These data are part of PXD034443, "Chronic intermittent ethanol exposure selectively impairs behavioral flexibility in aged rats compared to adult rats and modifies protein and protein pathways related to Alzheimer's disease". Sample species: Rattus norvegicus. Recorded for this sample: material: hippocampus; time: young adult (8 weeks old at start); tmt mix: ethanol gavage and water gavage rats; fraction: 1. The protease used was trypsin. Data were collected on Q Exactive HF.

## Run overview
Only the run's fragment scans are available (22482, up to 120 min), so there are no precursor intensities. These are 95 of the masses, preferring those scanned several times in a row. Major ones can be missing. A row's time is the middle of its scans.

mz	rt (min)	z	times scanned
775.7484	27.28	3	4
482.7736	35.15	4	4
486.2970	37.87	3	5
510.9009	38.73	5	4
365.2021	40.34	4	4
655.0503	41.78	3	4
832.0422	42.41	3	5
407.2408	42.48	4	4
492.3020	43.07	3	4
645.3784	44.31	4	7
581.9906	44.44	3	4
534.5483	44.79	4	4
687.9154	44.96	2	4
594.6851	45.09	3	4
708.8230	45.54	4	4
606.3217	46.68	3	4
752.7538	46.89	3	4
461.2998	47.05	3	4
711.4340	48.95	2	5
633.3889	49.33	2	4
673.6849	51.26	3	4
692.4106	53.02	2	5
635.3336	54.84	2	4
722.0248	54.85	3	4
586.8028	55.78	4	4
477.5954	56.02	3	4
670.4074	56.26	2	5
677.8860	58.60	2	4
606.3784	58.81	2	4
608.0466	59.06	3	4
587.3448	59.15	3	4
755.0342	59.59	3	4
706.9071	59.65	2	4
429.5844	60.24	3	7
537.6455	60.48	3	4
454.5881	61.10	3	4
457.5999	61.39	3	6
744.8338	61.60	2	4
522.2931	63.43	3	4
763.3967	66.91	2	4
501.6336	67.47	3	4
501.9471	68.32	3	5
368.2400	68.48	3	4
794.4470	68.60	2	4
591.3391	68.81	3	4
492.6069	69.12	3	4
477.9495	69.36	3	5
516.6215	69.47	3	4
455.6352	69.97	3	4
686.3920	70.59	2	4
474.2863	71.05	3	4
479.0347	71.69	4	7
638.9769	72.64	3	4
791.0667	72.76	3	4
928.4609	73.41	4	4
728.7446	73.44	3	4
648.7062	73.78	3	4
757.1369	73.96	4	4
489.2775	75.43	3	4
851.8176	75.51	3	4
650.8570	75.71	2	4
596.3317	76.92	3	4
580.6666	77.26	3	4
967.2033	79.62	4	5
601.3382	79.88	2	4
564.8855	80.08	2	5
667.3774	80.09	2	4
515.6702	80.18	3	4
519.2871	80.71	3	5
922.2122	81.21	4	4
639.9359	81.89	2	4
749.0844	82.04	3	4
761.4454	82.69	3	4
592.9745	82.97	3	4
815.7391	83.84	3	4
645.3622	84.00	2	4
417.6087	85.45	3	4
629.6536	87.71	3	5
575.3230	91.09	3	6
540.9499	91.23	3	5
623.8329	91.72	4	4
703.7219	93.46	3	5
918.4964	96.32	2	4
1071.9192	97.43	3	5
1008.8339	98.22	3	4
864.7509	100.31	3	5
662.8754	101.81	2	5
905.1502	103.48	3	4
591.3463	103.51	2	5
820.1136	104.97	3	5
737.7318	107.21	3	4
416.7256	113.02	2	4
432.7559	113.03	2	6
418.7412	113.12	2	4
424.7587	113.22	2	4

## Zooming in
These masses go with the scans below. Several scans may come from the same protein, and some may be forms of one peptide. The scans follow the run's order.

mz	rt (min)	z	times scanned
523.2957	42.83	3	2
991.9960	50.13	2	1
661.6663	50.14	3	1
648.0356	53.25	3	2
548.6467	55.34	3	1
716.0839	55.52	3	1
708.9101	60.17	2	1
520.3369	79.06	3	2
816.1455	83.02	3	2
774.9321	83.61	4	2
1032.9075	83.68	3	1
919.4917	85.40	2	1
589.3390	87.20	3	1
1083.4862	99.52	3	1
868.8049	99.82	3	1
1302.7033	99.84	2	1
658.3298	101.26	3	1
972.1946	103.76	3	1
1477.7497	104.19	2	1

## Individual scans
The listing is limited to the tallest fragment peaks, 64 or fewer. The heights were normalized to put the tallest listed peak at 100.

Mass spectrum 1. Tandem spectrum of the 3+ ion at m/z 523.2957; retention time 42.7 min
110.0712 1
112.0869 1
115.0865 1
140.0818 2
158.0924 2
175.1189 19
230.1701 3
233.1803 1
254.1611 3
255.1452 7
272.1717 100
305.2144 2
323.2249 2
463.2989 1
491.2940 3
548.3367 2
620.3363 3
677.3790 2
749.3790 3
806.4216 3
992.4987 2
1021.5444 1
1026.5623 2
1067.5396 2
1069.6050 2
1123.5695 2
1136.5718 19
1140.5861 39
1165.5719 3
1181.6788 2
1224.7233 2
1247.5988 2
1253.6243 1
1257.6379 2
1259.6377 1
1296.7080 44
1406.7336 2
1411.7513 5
Assignment: [TMTpro]-WEEK[TMTpro]DPR
ID confidence: confident, 99%
Source protein: NADH dehydrogenase [ubiquinone] 1 alpha subcomplex subunit 8 (Ndufa8, F7EXQ7)
Labelled peaks: 175.1189 is y1 | 272.1717 is y2 | 491.2940 is b1 | 620.3363 is b2 | 749.3790 is b3 | 1181.6788 is b4 | 1296.7080 is b5 | 158.0924 is y1-NH3 | 254.1611 is y2-H2O | 255.1452 is y2-NH3 | 463.2989 is a1 | 548.3367 is int K[TMTpro]D | 677.3790 is int EK[TMTpro]D | 806.4216 is int EEK[TMTpro]D | 112.0869 is R-NH3 immonium | 305.2144 is whole tag

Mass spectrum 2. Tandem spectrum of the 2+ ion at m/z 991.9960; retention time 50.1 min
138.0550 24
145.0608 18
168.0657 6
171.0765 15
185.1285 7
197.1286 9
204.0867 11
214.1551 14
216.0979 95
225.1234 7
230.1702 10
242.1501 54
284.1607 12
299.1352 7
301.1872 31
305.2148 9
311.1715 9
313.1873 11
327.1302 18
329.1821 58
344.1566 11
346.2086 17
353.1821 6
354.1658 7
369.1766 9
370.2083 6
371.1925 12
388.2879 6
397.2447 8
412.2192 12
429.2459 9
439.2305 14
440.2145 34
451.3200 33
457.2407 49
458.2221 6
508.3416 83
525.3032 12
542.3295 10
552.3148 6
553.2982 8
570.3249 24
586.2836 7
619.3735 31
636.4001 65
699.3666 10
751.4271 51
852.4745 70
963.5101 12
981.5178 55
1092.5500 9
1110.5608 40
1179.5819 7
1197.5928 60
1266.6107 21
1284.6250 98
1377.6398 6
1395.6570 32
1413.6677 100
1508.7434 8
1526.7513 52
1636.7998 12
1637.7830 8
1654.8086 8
Assignment: SGALQIESSEETDQGK[TMTpro]
ID confidence: confident, 99%
Source protein: Receptor-type tyrosine-protein phosphatase S (Ptprs, Q64605)
Labelled peaks: 451.3200 is y1 | 508.3416 is y2 | 636.4001 is y3 | 751.4271 is y4 | 852.4745 is y5 | 981.5178 is y6 | 1110.5608 is y7 | 1197.5928 is y8 | 1284.6250 is y9 | 1413.6677 is y10 | 1526.7513 is y11 | 1654.8086 is y12 | 145.0608 is b2 | 216.0979 is b3 | 329.1821 is b4 | 457.2407 is b5 | 570.3249 is b6 | 699.3666 is b7 | 619.3735 is y3-NH3 | 963.5101 is y6-H2O | 1092.5500 is y7-H2O | 1179.5819 is y8-H2O | 1266.6107 is y9-H2O | 1395.6570 is y10-H2O | 1508.7434 is y11-H2O | 1636.7998 is y12-H2O | 1637.7830 is y12-NH3 | 311.1715 is b4-H2O | 439.2305 is b5-H2O | 440.2145 is b5-NH3 | 552.3148 is b6-H2O | 553.2982 is b6-NH3 | 301.1872 is a4 | 429.2459 is a5 | 542.3295 is a6 | 185.1285 is int AL | 214.1551 is int LQ-CO | 242.1501 is int LQ | 313.1873 is int ALQ | 353.1821 is int QIE-H2O | 370.2083 is int GALQ | 371.1925 is int QIE | 458.2221 is int QIES | 305.2148 is whole tag

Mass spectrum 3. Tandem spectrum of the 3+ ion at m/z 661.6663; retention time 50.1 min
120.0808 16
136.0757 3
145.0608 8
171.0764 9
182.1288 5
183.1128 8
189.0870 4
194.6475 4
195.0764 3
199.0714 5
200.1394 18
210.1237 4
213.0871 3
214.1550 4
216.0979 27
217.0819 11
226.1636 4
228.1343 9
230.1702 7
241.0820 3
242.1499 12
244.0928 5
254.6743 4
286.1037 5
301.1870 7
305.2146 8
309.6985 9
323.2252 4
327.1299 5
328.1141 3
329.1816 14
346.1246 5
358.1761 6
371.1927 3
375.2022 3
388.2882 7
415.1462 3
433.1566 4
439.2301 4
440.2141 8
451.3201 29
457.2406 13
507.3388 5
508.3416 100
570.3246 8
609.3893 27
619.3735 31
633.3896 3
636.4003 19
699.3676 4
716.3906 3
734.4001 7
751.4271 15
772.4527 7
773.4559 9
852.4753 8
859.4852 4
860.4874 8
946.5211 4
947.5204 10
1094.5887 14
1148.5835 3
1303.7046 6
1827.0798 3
Same neutral mass as scan 2, in a different charge state and at about the same time. Shared peaks include that scan's b5, b6, b7, y1, y2, y3, y4 and y5.
Assignment: SGALQIESSEETDQGK[TMTpro]
ID confidence: confident, 99%
Source protein: Receptor-type tyrosine-protein phosphatase S (Ptprs, Q64605)
Labelled peaks: 451.3201 is y1 | 226.1636 is y1^2 | 508.3416 is y2 | 254.6743 is y2^2 | 636.4003 is y3 | 751.4271 is y4 | 852.4753 is y5 | 145.0608 is b2 | 216.0979 is b3 | 329.1816 is b4 | 457.2406 is b5 | 570.3246 is b6 | 699.3676 is b7 | 619.3735 is y3-NH3 | 734.4001 is y4-NH3 | 439.2301 is b5-H2O | 440.2141 is b5-NH3 | 301.1870 is a4 | 189.0870 is int ES-CO | 199.0714 is int ES-H2O | 214.1550 is int LQ-CO | 217.0819 is int ES | 242.1499 is int LQ | 244.0928 is int DQ | 328.1141 is int SEE-H2O | 346.1246 is int SEE | 371.1927 is int QIE | 433.1566 is int ESSE | 305.2146 is whole tag

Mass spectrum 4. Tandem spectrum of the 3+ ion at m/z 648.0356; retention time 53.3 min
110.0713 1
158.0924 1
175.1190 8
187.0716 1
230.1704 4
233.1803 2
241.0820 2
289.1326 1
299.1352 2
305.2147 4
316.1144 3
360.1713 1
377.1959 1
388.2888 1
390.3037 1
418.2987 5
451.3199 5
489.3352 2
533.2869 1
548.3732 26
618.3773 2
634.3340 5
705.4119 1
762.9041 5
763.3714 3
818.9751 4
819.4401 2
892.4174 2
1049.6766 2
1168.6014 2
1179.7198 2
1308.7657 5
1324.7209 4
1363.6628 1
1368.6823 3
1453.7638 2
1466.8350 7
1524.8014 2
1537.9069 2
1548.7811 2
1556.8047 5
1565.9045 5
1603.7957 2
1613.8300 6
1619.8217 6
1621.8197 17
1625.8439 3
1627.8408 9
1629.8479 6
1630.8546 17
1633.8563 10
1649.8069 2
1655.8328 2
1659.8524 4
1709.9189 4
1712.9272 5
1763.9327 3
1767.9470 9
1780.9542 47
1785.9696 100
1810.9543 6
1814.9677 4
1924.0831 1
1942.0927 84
Assignment: [TMTpro]-LAEK[TMTpro]EETGVAMR
ID confidence: confident, 99%
Source protein: Protein-glutamine gamma-glutamyltransferase 2 (Tgm2, Q9WVJ6)
Labelled peaks: 175.1190 is y1 | 377.1959 is y3 | 533.2869 is y5 | 634.3340 is y6 | 763.3714 is y7 | 892.4174 is y8 | 1324.7209 is y9 | 1453.7638 is y10 | 1524.8014 is y11 | 762.9041 is y11^2 | 418.2987 is b1 | 489.3352 is b2 | 618.3773 is b3 | 1179.7198 is b5 | 1308.7657 is b6 | 705.4119 is b7^2 | 1466.8350 is b8 | 1565.9045 is b9 | 818.9751 is b10^2 | 158.0924 is y1-NH3 | 289.1326 is y2-NH3 | 360.1713 is y3-NH3 | 390.3037 is a1 | 1537.9069 is a9 | 1942.0927 is parent | 305.2147 is whole tag

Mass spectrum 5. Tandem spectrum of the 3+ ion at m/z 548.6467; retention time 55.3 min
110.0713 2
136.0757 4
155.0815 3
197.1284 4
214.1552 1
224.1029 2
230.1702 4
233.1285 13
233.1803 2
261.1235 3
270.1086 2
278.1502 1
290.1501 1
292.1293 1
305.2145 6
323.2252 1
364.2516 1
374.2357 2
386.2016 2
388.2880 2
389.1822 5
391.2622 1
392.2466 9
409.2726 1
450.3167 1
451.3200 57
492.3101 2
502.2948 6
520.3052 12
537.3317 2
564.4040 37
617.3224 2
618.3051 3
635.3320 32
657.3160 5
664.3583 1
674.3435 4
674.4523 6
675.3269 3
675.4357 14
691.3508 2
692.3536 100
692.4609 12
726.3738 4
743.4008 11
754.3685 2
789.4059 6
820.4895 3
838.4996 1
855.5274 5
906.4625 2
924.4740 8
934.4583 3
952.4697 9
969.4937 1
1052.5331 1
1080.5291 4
Assignment: [TMTpro]-SQDGPYQIK[TMTpro]
ID confidence: confident, 99%
Source protein: Receptor-type tyrosine-protein phosphatase S (Ptprs, Q64605)
Labelled peaks: 451.3200 is y1 | 564.4040 is y2 | 692.4609 is y3 | 855.5274 is y4 | 392.2466 is b1 | 520.3052 is b2 | 635.3320 is b3 | 692.3536 is b4 | 789.4059 is b5 | 952.4697 is b6 | 1080.5291 is b7 | 674.4523 is y3-H2O | 675.4357 is y3-NH3 | 838.4996 is y4-NH3 | 502.2948 is b2-H2O | 617.3224 is b3-H2O | 618.3051 is b3-NH3 | 674.3435 is b4-H2O | 675.3269 is b4-NH3 | 934.4583 is b6-H2O | 364.2516 is a1 | 492.3101 is a2 | 664.3583 is a4 | 924.4740 is a6 | 1052.5331 is a7 | 155.0815 is int GP | 233.1285 is int PY-CO | 261.1235 is int PY | 270.1086 is int DGP | 292.1293 is int YQ | 389.1822 is int PYQ | 136.0757 is Y immonium | 305.2145 is whole tag

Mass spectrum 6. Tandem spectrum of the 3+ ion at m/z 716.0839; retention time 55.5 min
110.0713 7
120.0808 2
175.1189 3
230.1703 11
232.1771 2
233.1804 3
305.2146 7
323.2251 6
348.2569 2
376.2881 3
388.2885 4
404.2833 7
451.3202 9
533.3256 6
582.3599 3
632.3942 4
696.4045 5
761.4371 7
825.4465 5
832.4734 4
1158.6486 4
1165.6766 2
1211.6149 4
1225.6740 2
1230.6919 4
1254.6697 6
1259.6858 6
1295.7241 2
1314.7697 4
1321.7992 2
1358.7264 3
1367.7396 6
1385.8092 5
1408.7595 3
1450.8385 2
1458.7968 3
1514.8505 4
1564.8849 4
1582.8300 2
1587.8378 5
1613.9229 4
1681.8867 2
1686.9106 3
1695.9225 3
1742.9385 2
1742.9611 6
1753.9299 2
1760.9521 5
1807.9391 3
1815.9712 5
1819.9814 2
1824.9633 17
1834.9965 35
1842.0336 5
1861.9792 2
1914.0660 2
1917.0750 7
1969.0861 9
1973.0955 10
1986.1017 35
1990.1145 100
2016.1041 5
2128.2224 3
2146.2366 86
Assignment: [TMTpro]-VEVEAGK[TMTpro]ENMK[TMTpro]
ID confidence: confident, 99%
Source protein: Metal transporter CNNM4 (Cnnm4, P0C588)
Labelled peaks: 451.3202 is y1 | 582.3599 is y2 | 696.4045 is y3 | 825.4465 is y4 | 1314.7697 is y6 | 1385.8092 is y7 | 1514.8505 is y8 | 1613.9229 is y9 | 1742.9611 is y10 | 404.2833 is b1 | 533.3256 is b2 | 632.3942 is b3 | 761.4371 is b4 | 832.4734 is b5 | 1321.7992 is b7 | 1450.8385 is b8 | 1564.8849 is b9 | 1695.9225 is b10 | 376.2881 is a1 | 2146.2366 is parent | 305.2146 is whole tag

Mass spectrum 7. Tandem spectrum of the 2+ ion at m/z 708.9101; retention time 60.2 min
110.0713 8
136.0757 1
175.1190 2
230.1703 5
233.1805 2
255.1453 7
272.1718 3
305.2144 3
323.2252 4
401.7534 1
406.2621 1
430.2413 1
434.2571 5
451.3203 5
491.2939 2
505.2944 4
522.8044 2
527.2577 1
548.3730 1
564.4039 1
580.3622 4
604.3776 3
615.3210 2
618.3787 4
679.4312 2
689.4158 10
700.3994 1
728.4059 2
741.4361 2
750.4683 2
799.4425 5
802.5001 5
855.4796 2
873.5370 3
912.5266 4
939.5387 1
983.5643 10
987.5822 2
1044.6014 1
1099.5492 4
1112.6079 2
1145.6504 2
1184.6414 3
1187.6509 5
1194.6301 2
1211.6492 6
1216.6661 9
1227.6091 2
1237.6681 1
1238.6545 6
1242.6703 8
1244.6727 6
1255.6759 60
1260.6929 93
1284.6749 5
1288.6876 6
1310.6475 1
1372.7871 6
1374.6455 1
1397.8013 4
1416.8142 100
Assignment: [TMTpro]-EALALANGTPR
ID confidence: confident, 99%
Source protein: Aldehyde dehydrogenase family 16 member A1 (Aldh16a1, Q3T1L0)
Labelled peaks: 175.1190 is y1 | 272.1718 is y2 | 430.2413 is y4 | 615.3210 is y6 | 728.4059 is y7 | 799.4425 is y8 | 912.5266 is y9 | 983.5643 is y10 | 434.2571 is b1 | 505.2944 is b2 | 618.3787 is b3 | 689.4158 is b4 | 802.5001 is b5 | 873.5370 is b6 | 987.5822 is b7 | 1044.6014 is b8 | 1145.6504 is b9 | 255.1453 is y2-NH3 | 527.2577 is y5-NH3 | 406.2621 is a1 | 700.3994 is parent-NH3^2 | 1416.8142 is parent | 305.2144 is whole tag

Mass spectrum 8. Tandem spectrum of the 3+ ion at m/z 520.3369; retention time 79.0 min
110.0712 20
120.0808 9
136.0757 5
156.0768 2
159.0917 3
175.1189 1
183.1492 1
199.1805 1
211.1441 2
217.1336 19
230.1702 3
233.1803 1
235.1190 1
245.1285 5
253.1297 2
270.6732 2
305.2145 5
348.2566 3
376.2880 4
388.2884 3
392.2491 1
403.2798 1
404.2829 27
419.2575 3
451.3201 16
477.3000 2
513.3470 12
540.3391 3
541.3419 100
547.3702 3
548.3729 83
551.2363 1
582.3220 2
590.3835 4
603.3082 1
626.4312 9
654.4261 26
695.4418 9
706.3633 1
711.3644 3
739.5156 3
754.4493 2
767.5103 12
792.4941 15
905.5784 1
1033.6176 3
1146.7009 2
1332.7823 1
Assignment: [TMTpro]-VHILPFPK[TMTpro]
ID confidence: confident, 99%
Source protein: SET binding factor 2 (Sbf2, A0A8I6A009)
Labelled peaks: 451.3201 is y1 | 548.3729 is y2 | 695.4418 is y3 | 792.4941 is y4 | 905.5784 is y5 | 404.2829 is b1 | 541.3419 is b2 | 654.4261 is b3 | 767.5103 is b4 | 376.2880 is a1 | 513.3470 is a2 | 626.4312 is a3 | 739.5156 is a4 | 183.1492 is int LP-CO | 211.1441 is int LP | 217.1336 is int PF-CO | 245.1285 is int PF | 110.0712 is H immonium | 120.0808 is F immonium | 305.2145 is whole tag

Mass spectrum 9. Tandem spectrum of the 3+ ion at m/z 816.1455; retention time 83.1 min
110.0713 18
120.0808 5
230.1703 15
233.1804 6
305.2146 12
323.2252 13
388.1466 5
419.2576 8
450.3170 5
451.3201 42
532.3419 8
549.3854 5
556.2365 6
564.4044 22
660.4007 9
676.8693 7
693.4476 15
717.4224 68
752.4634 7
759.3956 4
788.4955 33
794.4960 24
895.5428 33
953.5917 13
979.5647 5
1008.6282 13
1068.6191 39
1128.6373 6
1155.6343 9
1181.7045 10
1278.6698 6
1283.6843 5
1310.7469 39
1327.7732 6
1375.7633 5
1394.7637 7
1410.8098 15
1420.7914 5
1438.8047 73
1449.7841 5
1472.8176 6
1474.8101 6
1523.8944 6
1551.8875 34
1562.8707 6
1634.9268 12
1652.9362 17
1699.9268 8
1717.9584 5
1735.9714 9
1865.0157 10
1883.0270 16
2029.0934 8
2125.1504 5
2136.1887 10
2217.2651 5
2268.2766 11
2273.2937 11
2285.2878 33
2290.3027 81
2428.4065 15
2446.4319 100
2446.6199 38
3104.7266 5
Assignment: [TMTpro]-TK[TMTpro]DDLEQLTTEIK[TMTpro]
ID confidence: confident, 99%
Source protein: Syntaxin-3 (Stx3, Q08849)
Labelled peaks: 451.3201 is y1 | 564.4044 is y2 | 693.4476 is y3 | 794.4960 is y4 | 895.5428 is y5 | 1008.6282 is y6 | 953.5917 is b3 | 1068.6191 is b4 | 1181.7045 is b5 | 1310.7469 is b6 | 1438.8047 is b7 | 1551.8875 is b8 | 1652.9362 is b9 | 1883.0270 is b11 | 1420.7914 is b7-H2O | 1634.9268 is b9-H2O | 1735.9714 is b10-H2O | 1865.0157 is b11-H2O | 1410.8098 is a7 | 1523.8944 is a8 | 2446.4319 is parent | 305.2146 is whole tag

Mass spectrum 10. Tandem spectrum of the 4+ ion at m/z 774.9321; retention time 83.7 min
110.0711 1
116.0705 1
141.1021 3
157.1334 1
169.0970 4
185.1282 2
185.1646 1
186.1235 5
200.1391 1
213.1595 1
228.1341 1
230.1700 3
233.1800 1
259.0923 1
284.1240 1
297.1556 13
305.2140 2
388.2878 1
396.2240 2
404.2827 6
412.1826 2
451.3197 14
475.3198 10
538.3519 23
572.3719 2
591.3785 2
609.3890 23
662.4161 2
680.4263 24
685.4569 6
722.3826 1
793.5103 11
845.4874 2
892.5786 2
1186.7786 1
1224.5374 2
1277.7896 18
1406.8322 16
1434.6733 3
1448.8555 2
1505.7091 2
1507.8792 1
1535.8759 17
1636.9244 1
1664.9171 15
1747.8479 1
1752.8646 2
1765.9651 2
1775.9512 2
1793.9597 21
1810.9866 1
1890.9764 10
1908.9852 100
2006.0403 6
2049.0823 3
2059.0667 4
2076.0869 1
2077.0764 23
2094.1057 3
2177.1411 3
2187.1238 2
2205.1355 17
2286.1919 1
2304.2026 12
Assignment: [TMTpro]-VAPLC[Carbamidomethyl]K[TMTpro]EEEEDPAQVLAASK[TMTpro]
ID confidence: confident, 99%
Source protein: Ubiquitin carboxyl-terminal hydrolase (Mindy2, A0ABK0M6W4)
Labelled peaks: 451.3197 is y1 | 538.3519 is y2 | 609.3890 is y3 | 680.4263 is y4 | 793.5103 is y5 | 892.5786 is y6 | 404.2827 is b1 | 475.3198 is b2 | 572.3719 is b3 | 685.4569 is b4 | 845.4874 is b5 | 1277.7896 is b6 | 1406.8322 is b7 | 1535.8759 is b8 | 1664.9171 is b9 | 1793.9597 is b10 | 1908.9852 is b11 | 2006.0403 is b12 | 2077.0764 is b13 | 2205.1355 is b14 | 2304.2026 is b15 | 591.3785 is y3-H2O | 662.4161 is y4-H2O | 1775.9512 is b10-H2O | 1890.9764 is b11-H2O | 2059.0667 is b13-H2O | 2187.1238 is b14-H2O | 2286.1919 is b15-H2O | 1507.8792 is a8 | 1636.9244 is a9 | 1765.9651 is a10 | 2049.0823 is a13 | 2177.1411 is a14 | 141.1021 is int AP-CO | 157.1334 is int LA-CO | 169.0970 is int AP | 185.1282 is int LA | 185.1646 is int VL-CO | 200.1391 is int QV-CO | 213.1595 is int VL | 228.1341 is int QV | 259.0923 is int EE | 284.1240 is int DPA | 297.1556 is int PAQ | 396.2240 is int PAQV | 412.1826 is int DPAQ | 722.3826 is int C[Carbamidomethyl]K[TMTpro]E | 305.2140 is whole tag

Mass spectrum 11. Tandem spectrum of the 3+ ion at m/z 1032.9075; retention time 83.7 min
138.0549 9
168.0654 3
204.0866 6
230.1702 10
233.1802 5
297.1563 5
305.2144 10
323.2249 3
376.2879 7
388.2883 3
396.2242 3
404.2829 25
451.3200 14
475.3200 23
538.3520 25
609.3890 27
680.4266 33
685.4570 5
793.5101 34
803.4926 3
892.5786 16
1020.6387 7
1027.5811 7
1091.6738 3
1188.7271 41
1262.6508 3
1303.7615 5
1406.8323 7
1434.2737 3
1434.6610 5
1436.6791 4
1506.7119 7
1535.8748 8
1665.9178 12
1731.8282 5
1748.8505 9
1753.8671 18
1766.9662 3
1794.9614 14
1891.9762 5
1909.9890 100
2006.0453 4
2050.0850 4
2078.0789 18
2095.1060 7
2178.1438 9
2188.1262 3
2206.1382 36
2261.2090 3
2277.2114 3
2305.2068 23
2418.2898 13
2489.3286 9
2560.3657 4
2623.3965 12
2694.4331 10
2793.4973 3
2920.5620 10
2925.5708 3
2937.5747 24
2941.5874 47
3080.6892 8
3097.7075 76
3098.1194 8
Same neutral mass as scan 10, at another charge and at about the same time. Recurring here: that scan's b8, b12, y1, y2, y3, y4, y5 and y6.
Assignment: [TMTpro]-VAPLC[Carbamidomethyl]K[TMTpro]EEEEDPAQVLAASK[TMTpro]
ID confidence: confident, 99%
Source protein: Ubiquitin carboxyl-terminal hydrolase (Mindy2, A0ABK0M6W4)
Labelled peaks: 451.3200 is y1 | 538.3520 is y2 | 609.3890 is y3 | 680.4266 is y4 | 793.5101 is y5 | 892.5786 is y6 | 1020.6387 is y7 | 1091.6738 is y8 | 1188.7271 is y9 | 1303.7615 is y10 | 404.2829 is b1 | 475.3200 is b2 | 685.4570 is b4 | 1406.8323 is b7 | 1535.8748 is b8 | 2006.0453 is b12 | 1891.9762 is b11-NH3 | 2188.1262 is b14-NH3 | 376.2879 is a1 | 297.1563 is int PAQ | 396.2242 is int PAQV | 305.2144 is whole tag

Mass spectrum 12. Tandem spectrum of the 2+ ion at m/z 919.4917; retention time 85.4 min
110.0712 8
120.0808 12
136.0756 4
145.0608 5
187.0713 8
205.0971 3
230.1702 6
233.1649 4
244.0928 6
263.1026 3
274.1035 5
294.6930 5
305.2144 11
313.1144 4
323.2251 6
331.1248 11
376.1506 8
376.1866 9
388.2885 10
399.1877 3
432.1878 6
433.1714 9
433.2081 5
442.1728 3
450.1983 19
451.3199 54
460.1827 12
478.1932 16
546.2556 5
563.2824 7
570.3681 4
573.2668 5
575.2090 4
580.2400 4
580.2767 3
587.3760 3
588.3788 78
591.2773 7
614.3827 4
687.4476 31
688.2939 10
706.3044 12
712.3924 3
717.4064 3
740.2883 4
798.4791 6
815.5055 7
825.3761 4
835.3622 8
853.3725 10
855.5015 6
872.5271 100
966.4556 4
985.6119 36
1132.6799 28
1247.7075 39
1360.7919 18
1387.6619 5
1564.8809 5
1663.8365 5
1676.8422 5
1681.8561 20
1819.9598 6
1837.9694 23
Assignment: SGEGFIDFIGQVHK[TMTpro]
ID confidence: confident, 99%
Source protein: Receptor-type tyrosine-protein phosphatase S (Ptprs, Q64605)
Labelled peaks: 451.3199 is y1 | 588.3788 is y2 | 687.4476 is y3 | 815.5055 is y4 | 872.5271 is y5 | 985.6119 is y6 | 1132.6799 is y7 | 1247.7075 is y8 | 1360.7919 is y9 | 1564.8809 is y11 | 145.0608 is b2 | 274.1035 is b3 | 331.1248 is b4 | 478.1932 is b5 | 591.2773 is b6 | 706.3044 is b7 | 853.3725 is b8 | 966.4556 is b9 | 1387.6619 is b13 | 570.3681 is y2-H2O | 798.4791 is y4-NH3 | 855.5015 is y5-NH3 | 313.1144 is b4-H2O | 460.1827 is b5-H2O | 573.2668 is b6-H2O | 688.2939 is b7-H2O | 835.3622 is b8-H2O | 450.1983 is a5 | 563.2824 is a6 | 825.3761 is a8 | 1837.9694 is parent | 187.0713 is int GE | 205.0971 is int GF | 244.0928 is int GEG | 263.1026 is int DF | 376.1866 is int FID | 433.2081 is int GFID | 110.0712 is H immonium | 120.0808 is F immonium | 305.2144 is whole tag

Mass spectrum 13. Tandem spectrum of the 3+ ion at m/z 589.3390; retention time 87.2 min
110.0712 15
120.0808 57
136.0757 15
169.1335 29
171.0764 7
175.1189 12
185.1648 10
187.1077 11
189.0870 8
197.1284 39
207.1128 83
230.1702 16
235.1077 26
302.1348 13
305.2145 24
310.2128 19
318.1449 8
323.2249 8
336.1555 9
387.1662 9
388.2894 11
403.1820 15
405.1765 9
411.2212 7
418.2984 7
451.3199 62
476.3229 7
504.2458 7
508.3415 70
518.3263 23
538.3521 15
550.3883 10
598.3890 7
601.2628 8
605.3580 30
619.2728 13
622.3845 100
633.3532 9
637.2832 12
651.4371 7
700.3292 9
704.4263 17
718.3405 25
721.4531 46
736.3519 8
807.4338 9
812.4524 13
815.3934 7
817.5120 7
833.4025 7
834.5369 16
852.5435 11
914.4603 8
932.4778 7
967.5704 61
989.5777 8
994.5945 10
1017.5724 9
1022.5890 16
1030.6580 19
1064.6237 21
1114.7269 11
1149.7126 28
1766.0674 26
Assignment: SFTSVDVPVIVNGK[TMTpro]
ID confidence: confident, 99%
Source protein: Gamma-adducin (Add3, Q62847)
Labelled peaks: 451.3199 is y1 | 508.3415 is y2 | 622.3845 is y3 | 721.4531 is y4 | 834.5369 is y5 | 1030.6580 is y7 | 235.1077 is b2 | 336.1555 is b3 | 637.2832 is b6 | 736.3519 is b7 | 833.4025 is b8 | 932.4778 is b9 | 605.3580 is y3-NH3 | 704.4263 is y4-NH3 | 817.5120 is y5-NH3 | 318.1449 is b3-H2O | 405.1765 is b4-H2O | 504.2458 is b5-H2O | 619.2728 is b6-H2O | 718.3405 is b7-H2O | 815.3934 is b8-H2O | 914.4603 is b9-H2O | 207.1128 is a2 | 169.1335 is int VP-CO | 171.0764 is int TS-H2O | 187.1077 is int SV | 189.0870 is int TS | 197.1284 is int VP | 302.1348 is int SVD | 310.2128 is int PVI | 403.1820 is int TSVD | 411.2212 is int VDVP | 120.0808 is F immonium | 305.2145 is whole tag

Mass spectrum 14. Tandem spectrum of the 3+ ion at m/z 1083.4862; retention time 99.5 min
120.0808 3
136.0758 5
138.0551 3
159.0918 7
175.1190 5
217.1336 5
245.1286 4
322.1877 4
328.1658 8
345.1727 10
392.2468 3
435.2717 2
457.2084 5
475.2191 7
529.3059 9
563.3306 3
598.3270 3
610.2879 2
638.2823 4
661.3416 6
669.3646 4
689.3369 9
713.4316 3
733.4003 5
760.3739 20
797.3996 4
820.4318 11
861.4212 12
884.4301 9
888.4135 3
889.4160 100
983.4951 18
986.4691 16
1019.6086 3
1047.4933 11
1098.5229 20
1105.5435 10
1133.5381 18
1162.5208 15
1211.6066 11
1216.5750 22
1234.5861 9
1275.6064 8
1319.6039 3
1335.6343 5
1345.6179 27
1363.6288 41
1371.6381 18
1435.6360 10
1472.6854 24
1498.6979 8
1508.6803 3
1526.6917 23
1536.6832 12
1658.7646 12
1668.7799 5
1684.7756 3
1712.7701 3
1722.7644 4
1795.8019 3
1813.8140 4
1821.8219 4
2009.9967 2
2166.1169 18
Assignment: [TMTpro]-SHC[Carbamidomethyl]AEPFTEYWTC[Carbamidomethyl]LDYSSM[Oxidation]QLFR
ID confidence: confident, 99%
Source protein: NADH dehydrogenase [ubiquinone] 1 alpha subcomplex subunit 8 (Ndufa8, F7EXQ7)
Labelled peaks: 175.1190 is y1 | 322.1877 is y2 | 435.2717 is y3 | 563.3306 is y4 | 797.3996 is y6 | 884.4301 is y7 | 1047.4933 is y8 | 1162.5208 is y9 | 1275.6064 is y10 | 1435.6360 is y11 | 1536.6832 is y12 | 1722.7644 is y13 | 392.2468 is b1 | 529.3059 is b2 | 689.3369 is b3 | 345.1727 is b3^2 | 760.3739 is b4 | 889.4160 is b5 | 986.4691 is b6 | 1133.5381 is b7 | 1234.5861 is b8 | 1363.6288 is b9 | 1526.6917 is b10 | 1712.7701 is b11 | 1813.8140 is b12 | 733.4003 is y6-CH4SO | 820.4318 is y7-CH4SO | 983.4951 is y8-CH4SO | 1098.5229 is y9-CH4SO | 1211.6066 is y10-CH4SO | 1371.6381 is y11-CH4SO | 1472.6854 is y12-CH4SO | 1658.7646 is y13-CH4SO | 1821.8219 is y14-CH4SO | 1216.5750 is b8-H2O | 1345.6179 is b9-H2O | 1508.6803 is b10-H2O | 1795.8019 is b12-H2O | 661.3416 is a3 | 861.4212 is a5 | 1105.5435 is a7 | 1335.6343 is a9 | 1498.6979 is a10 | 1684.7756 is a11 | 217.1336 is int PF-CO | 245.1286 is int PF | 475.2191 is int EPFT | 638.2823 is int PFTEY | 120.0808 is F immonium | 136.0758 is Y immonium | 159.0918 is W immonium

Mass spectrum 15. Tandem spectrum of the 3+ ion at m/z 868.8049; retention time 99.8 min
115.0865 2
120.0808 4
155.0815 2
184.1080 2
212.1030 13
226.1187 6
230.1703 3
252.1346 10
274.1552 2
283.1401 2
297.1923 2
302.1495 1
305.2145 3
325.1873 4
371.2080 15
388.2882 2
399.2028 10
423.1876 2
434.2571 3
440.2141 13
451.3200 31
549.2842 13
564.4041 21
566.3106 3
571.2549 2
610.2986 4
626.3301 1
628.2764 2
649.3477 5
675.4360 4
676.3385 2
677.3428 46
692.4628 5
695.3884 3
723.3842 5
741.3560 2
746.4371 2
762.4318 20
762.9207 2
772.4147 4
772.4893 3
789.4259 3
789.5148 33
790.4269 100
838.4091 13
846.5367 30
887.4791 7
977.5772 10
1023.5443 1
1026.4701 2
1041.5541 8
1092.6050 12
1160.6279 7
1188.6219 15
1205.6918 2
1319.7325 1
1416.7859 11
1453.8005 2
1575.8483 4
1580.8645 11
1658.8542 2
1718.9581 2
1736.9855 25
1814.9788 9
Assignment: [TMTpro]-EDQLPPGFPNIDMGPQLK[TMTpro]
ID confidence: confident, 99%
Source protein: Receptor-type tyrosine-protein phosphatase S (Ptprs, Q64605)
Labelled peaks: 451.3200 is y1 | 564.4041 is y2 | 692.4628 is y3 | 789.5148 is y4 | 846.5367 is y5 | 977.5772 is y6 | 1092.6050 is y7 | 1205.6918 is y8 | 1319.7325 is y9 | 1416.7859 is y10 | 1814.9788 is y14 | 434.2571 is b1 | 549.2842 is b2 | 677.3428 is b3 | 790.4269 is b4 | 887.4791 is b5 | 1041.5541 is b7 | 1188.6219 is b8 | 675.4360 is y3-NH3 | 772.4893 is y4-NH3 | 772.4147 is b4-H2O | 1023.5443 is b7-H2O | 649.3477 is a3 | 762.4318 is a4 | 1160.6279 is a8 | 155.0815 is int PG | 184.1080 is int PN-CO | 212.1030 is int PN | 226.1187 is int PQ | 252.1346 is int PPG | 283.1401 is int GPQ | 302.1495 is int PGF | 325.1873 is int PNI | 399.2028 is int PPGF | 440.2141 is int PNID | 571.2549 is int PNIDM | 610.2986 is int PPGFPN | 626.3301 is int PGFPNI | 628.2764 is int PNIDMG | 120.0808 is F immonium | 305.2145 is whole tag

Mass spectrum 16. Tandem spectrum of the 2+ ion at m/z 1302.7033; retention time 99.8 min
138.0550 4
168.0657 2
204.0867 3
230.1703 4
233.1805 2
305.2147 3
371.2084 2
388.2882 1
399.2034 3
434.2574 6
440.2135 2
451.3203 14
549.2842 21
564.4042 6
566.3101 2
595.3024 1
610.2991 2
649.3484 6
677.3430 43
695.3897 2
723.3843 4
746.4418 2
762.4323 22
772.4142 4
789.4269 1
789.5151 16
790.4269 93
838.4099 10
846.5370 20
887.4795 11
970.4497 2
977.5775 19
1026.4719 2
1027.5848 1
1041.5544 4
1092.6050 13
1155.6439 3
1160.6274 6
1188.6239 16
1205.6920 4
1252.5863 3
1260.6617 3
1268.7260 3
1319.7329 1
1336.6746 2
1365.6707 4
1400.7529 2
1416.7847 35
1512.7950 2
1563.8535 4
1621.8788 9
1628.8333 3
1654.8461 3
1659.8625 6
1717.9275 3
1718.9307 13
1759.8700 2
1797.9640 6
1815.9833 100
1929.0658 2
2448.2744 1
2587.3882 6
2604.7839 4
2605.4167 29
The same neutral mass as scan 15, in a different charge state and at about the same time. Shared peaks include that scan's y2, y4, y5, y6, y7, y8, y9 and y10.
Assignment: [TMTpro]-EDQLPPGFPNIDMGPQLK[TMTpro]
ID confidence: confident, 99%
Source protein: Receptor-type tyrosine-protein phosphatase S (Ptprs, Q64605)
Labelled peaks: 451.3203 is y1 | 564.4042 is y2 | 789.5151 is y4 | 846.5370 is y5 | 977.5775 is y6 | 1092.6050 is y7 | 1205.6920 is y8 | 1319.7329 is y9 | 1416.7847 is y10 | 1563.8535 is y11 | 1717.9275 is y13 | 434.2574 is b1 | 549.2842 is b2 | 677.3430 is b3 | 790.4269 is b4 | 887.4795 is b5 | 1041.5544 is b7 | 1188.6239 is b8 | 1512.7950 is b11 | 1797.9640 is y14-NH3 | 772.4142 is b4-H2O | 649.3484 is a3 | 762.4323 is a4 | 1160.6274 is a8 | 399.2034 is int PPGF | 440.2135 is int PNID | 610.2991 is int PPGFPN | 305.2147 is whole tag

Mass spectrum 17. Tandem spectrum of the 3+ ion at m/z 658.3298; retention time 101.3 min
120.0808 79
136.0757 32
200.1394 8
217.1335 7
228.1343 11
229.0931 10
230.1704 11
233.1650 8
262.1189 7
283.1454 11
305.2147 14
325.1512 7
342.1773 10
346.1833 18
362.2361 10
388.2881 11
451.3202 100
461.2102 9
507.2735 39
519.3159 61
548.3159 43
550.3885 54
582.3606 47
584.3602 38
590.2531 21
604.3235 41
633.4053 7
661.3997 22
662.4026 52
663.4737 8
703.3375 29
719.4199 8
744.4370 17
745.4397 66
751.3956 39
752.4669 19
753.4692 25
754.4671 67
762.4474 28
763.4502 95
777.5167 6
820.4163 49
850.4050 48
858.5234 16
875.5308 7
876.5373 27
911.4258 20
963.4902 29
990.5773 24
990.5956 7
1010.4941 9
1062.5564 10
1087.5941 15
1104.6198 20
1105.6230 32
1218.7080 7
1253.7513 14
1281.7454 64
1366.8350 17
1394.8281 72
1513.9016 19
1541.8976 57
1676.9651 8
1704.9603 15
Assignment: [TMTpro]-SDPFC[Carbamidomethyl]VLFIEDNGR
ID confidence: confident, 99%
Source protein: Copine-2 (Cpne2, F1M1L9)
Labelled peaks: 346.1833 is y3 | 461.2102 is y4 | 590.2531 is y5 | 703.3375 is y6 | 850.4050 is y7 | 963.4902 is y8 | 1062.5564 is y9 | 507.2735 is b2 | 604.3235 is b3 | 751.3956 is b4 | 911.4258 is b5 | 1010.4941 is b6 | 120.0808 is F immonium | 305.2147 is whole tag

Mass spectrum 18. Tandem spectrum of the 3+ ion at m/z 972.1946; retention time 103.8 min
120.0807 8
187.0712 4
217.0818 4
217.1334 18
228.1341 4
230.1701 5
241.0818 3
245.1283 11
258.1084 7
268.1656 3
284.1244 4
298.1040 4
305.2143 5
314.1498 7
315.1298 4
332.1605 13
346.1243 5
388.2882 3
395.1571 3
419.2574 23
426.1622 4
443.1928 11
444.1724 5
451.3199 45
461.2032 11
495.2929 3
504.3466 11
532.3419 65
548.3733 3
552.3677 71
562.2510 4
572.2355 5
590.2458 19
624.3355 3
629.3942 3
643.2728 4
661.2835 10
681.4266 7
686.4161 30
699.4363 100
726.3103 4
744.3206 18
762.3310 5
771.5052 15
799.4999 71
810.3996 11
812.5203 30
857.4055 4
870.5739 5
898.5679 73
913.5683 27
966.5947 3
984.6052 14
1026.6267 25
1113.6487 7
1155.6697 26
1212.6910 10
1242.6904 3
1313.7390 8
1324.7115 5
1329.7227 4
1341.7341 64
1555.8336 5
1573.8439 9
Assignment: [TMTpro]-NLPGLVQEGEPFSEEATLFTK[TMTpro]
ID confidence: confident, 99%
Source protein: Staphylococcal nuclease domain-containing protein 1 (Snd1, Q66X93)
Labelled peaks: 451.3199 is y1 | 552.3677 is y2 | 699.4363 is y3 | 812.5203 is y4 | 913.5683 is y5 | 984.6052 is y6 | 1113.6487 is y7 | 1242.6904 is y8 | 1329.7227 is y9 | 1573.8439 is y11 | 419.2574 is b1 | 532.3419 is b2 | 629.3942 is b3 | 686.4161 is b4 | 799.4999 is b5 | 898.5679 is b6 | 1026.6267 is b7 | 1155.6697 is b8 | 1212.6910 is b9 | 1341.7341 is b10 | 681.4266 is y3-H2O | 966.5947 is y6-H2O | 1555.8336 is y11-H2O | 1324.7115 is b10-NH3 | 504.3466 is a2 | 771.5052 is a5 | 870.5739 is a6 | 1313.7390 is a10 | 187.0712 is int EG | 217.0818 is int SE | 217.1334 is int PF-CO | 228.1341 is int VQ | 245.1283 is int PF | 258.1084 is int QE | 268.1656 is int LPG | 284.1244 is int GEP | 314.1498 is int PFS-H2O | 315.1298 is int QEG | 332.1605 is int PFS | 346.1243 is int SEE | 444.1724 is int QEGE | 461.2032 is int EPFS | 495.2929 is int PGLVQ | 590.2458 is int PFSEE | 624.3355 is int PGLVQE | 661.2835 is int PFSEEA | 120.0807 is F immonium | 305.2143 is whole tag

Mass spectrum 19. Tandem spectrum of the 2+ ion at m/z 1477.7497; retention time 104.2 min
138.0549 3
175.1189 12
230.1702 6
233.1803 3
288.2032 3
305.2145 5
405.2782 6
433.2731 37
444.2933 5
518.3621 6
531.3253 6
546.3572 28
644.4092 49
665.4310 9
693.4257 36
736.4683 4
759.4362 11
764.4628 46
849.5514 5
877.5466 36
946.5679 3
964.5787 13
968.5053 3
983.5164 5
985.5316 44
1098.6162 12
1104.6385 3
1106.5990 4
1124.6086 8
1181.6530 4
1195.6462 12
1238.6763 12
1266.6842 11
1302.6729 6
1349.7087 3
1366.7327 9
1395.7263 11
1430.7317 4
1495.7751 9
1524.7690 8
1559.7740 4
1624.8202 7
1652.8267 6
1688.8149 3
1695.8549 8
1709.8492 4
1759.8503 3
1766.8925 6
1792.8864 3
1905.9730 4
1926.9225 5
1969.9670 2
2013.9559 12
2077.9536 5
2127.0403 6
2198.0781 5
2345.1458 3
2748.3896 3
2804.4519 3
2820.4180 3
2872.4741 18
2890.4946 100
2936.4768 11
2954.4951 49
Assignment: [TMTpro]-QLFALSC[Carbamidomethyl]AAEEQGM[Oxidation]LPEDLSGVIR
ID confidence: confident, 99%
Source protein: Guanine nucleotide-binding protein G(i) subunit alpha-2 (Gnai2, P04897)
Labelled peaks: 175.1189 is y1 | 288.2032 is y2 | 444.2933 is y4 | 531.3253 is y5 | 644.4092 is y6 | 759.4362 is y7 | 985.5316 is y9 | 1098.6162 is y10 | 1302.6729 is y12 | 1430.7317 is y13 | 1559.7740 is y14 | 1688.8149 is y15 | 1759.8503 is y16 | 2077.9536 is y19 | 433.2731 is b1 | 546.3572 is b2 | 693.4257 is b3 | 764.4628 is b4 | 877.5466 is b5 | 964.5787 is b6 | 1124.6086 is b7 | 1195.6462 is b8 | 1266.6842 is b9 | 1395.7263 is b10 | 1524.7690 is b11 | 1652.8267 is b12 | 1709.8492 is b13 | 1969.9670 is b15 | 968.5053 is y9-NH3 | 1181.6530 is y11-CH4SO | 1238.6763 is y12-CH4SO | 1366.7327 is y13-CH4SO | 1495.7751 is y14-CH4SO | 1624.8202 is y15-CH4SO | 1695.8549 is y16-CH4SO | 1766.8925 is y17-CH4SO | 1926.9225 is y18-CH4SO | 2013.9559 is y19-CH4SO | 2127.0403 is y20-CH4SO | 2198.0781 is y21-CH4SO | 2345.1458 is y22-CH4SO | 946.5679 is b6-H2O | 1106.5990 is b7-H2O | 1792.8864 is b14-CH4SO | 1905.9730 is b15-CH4SO | 405.2782 is a1 | 518.3621 is a2 | 665.4310 is a3 | 736.4683 is a4 | 849.5514 is a5 | 2954.4951 is parent | 305.2145 is whole tag

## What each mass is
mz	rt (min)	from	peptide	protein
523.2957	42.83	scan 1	[TMTpro]-WEEK[TMTpro]DPR	Ndufa8
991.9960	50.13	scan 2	SGALQIESSEETDQGK[TMTpro]	Ptprs
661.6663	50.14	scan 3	SGALQIESSEETDQGK[TMTpro]	Ptprs
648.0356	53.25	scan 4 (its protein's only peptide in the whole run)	[TMTpro]-LAEK[TMTpro]EETGVAMR	Tgm2 (rests on one peptide)
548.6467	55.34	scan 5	[TMTpro]-SQDGPYQIK[TMTpro]	Ptprs
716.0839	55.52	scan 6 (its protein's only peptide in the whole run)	[TMTpro]-VEVEAGK[TMTpro]ENMK[TMTpro]	Cnnm4 (rests on one peptide)
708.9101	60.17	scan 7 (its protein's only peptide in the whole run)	[TMTpro]-EALALANGTPR	Aldh16a1 (rests on one peptide)
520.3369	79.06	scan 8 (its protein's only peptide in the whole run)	[TMTpro]-VHILPFPK[TMTpro]	Sbf2 (rests on one peptide)
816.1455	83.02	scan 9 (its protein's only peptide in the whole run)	[TMTpro]-TK[TMTpro]DDLEQLTTEIK[TMTpro]	Stx3 (rests on one peptide)
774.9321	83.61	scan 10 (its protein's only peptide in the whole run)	[TMTpro]-VAPLC[Carbamidomethyl]K[TMTpro]EEEEDPAQVLAASK[TMTpro]	Mindy2 (rests on one peptide)
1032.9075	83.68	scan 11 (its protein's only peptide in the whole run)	[TMTpro]-VAPLC[Carbamidomethyl]K[TMTpro]EEEEDPAQVLAASK[TMTpro]	Mindy2 (rests on one peptide)
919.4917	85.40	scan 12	SGEGFIDFIGQVHK[TMTpro]	Ptprs
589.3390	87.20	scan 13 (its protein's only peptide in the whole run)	SFTSVDVPVIVNGK[TMTpro]	Add3 (rests on one peptide)
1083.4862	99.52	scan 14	[TMTpro]-SHC[Carbamidomethyl]AEPFTEYWTC[Carbamidomethyl]LDYSSM[Oxidation]QLFR	Ndufa8
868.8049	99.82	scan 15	[TMTpro]-EDQLPPGFPNIDMGPQLK[TMTpro]	Ptprs
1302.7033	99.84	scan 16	[TMTpro]-EDQLPPGFPNIDMGPQLK[TMTpro]	Ptprs
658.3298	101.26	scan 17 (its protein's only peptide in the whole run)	[TMTpro]-SDPFC[Carbamidomethyl]VLFIEDNGR	Cpne2 (rests on one peptide)
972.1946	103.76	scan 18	[TMTpro]-NLPGLVQEGEPFSEEATLFTK[TMTpro]	Snd1
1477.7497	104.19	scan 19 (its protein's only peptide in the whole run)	[TMTpro]-QLFALSC[Carbamidomethyl]AAEEQGM[Oxidation]LPEDLSGVIR	Gnai2 (rests on one peptide)

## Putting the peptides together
- Scans 1 and 14: 2 peptides of NADH dehydrogenase [ubiquinone] 1 alpha subcomplex subunit 8 (Ndufa8, F7EXQ7). These scans cover residues 99-105 and 127-149 of its 223 residues.
- Scans 2, 3, 5, 12, 15 and 16: 4 peptides of Receptor-type tyrosine-protein phosphatase S (Ptprs, Q64605). These scans cover residues 127-144, 189-204, 358-366 and 1811-1824 of its 1907 residues.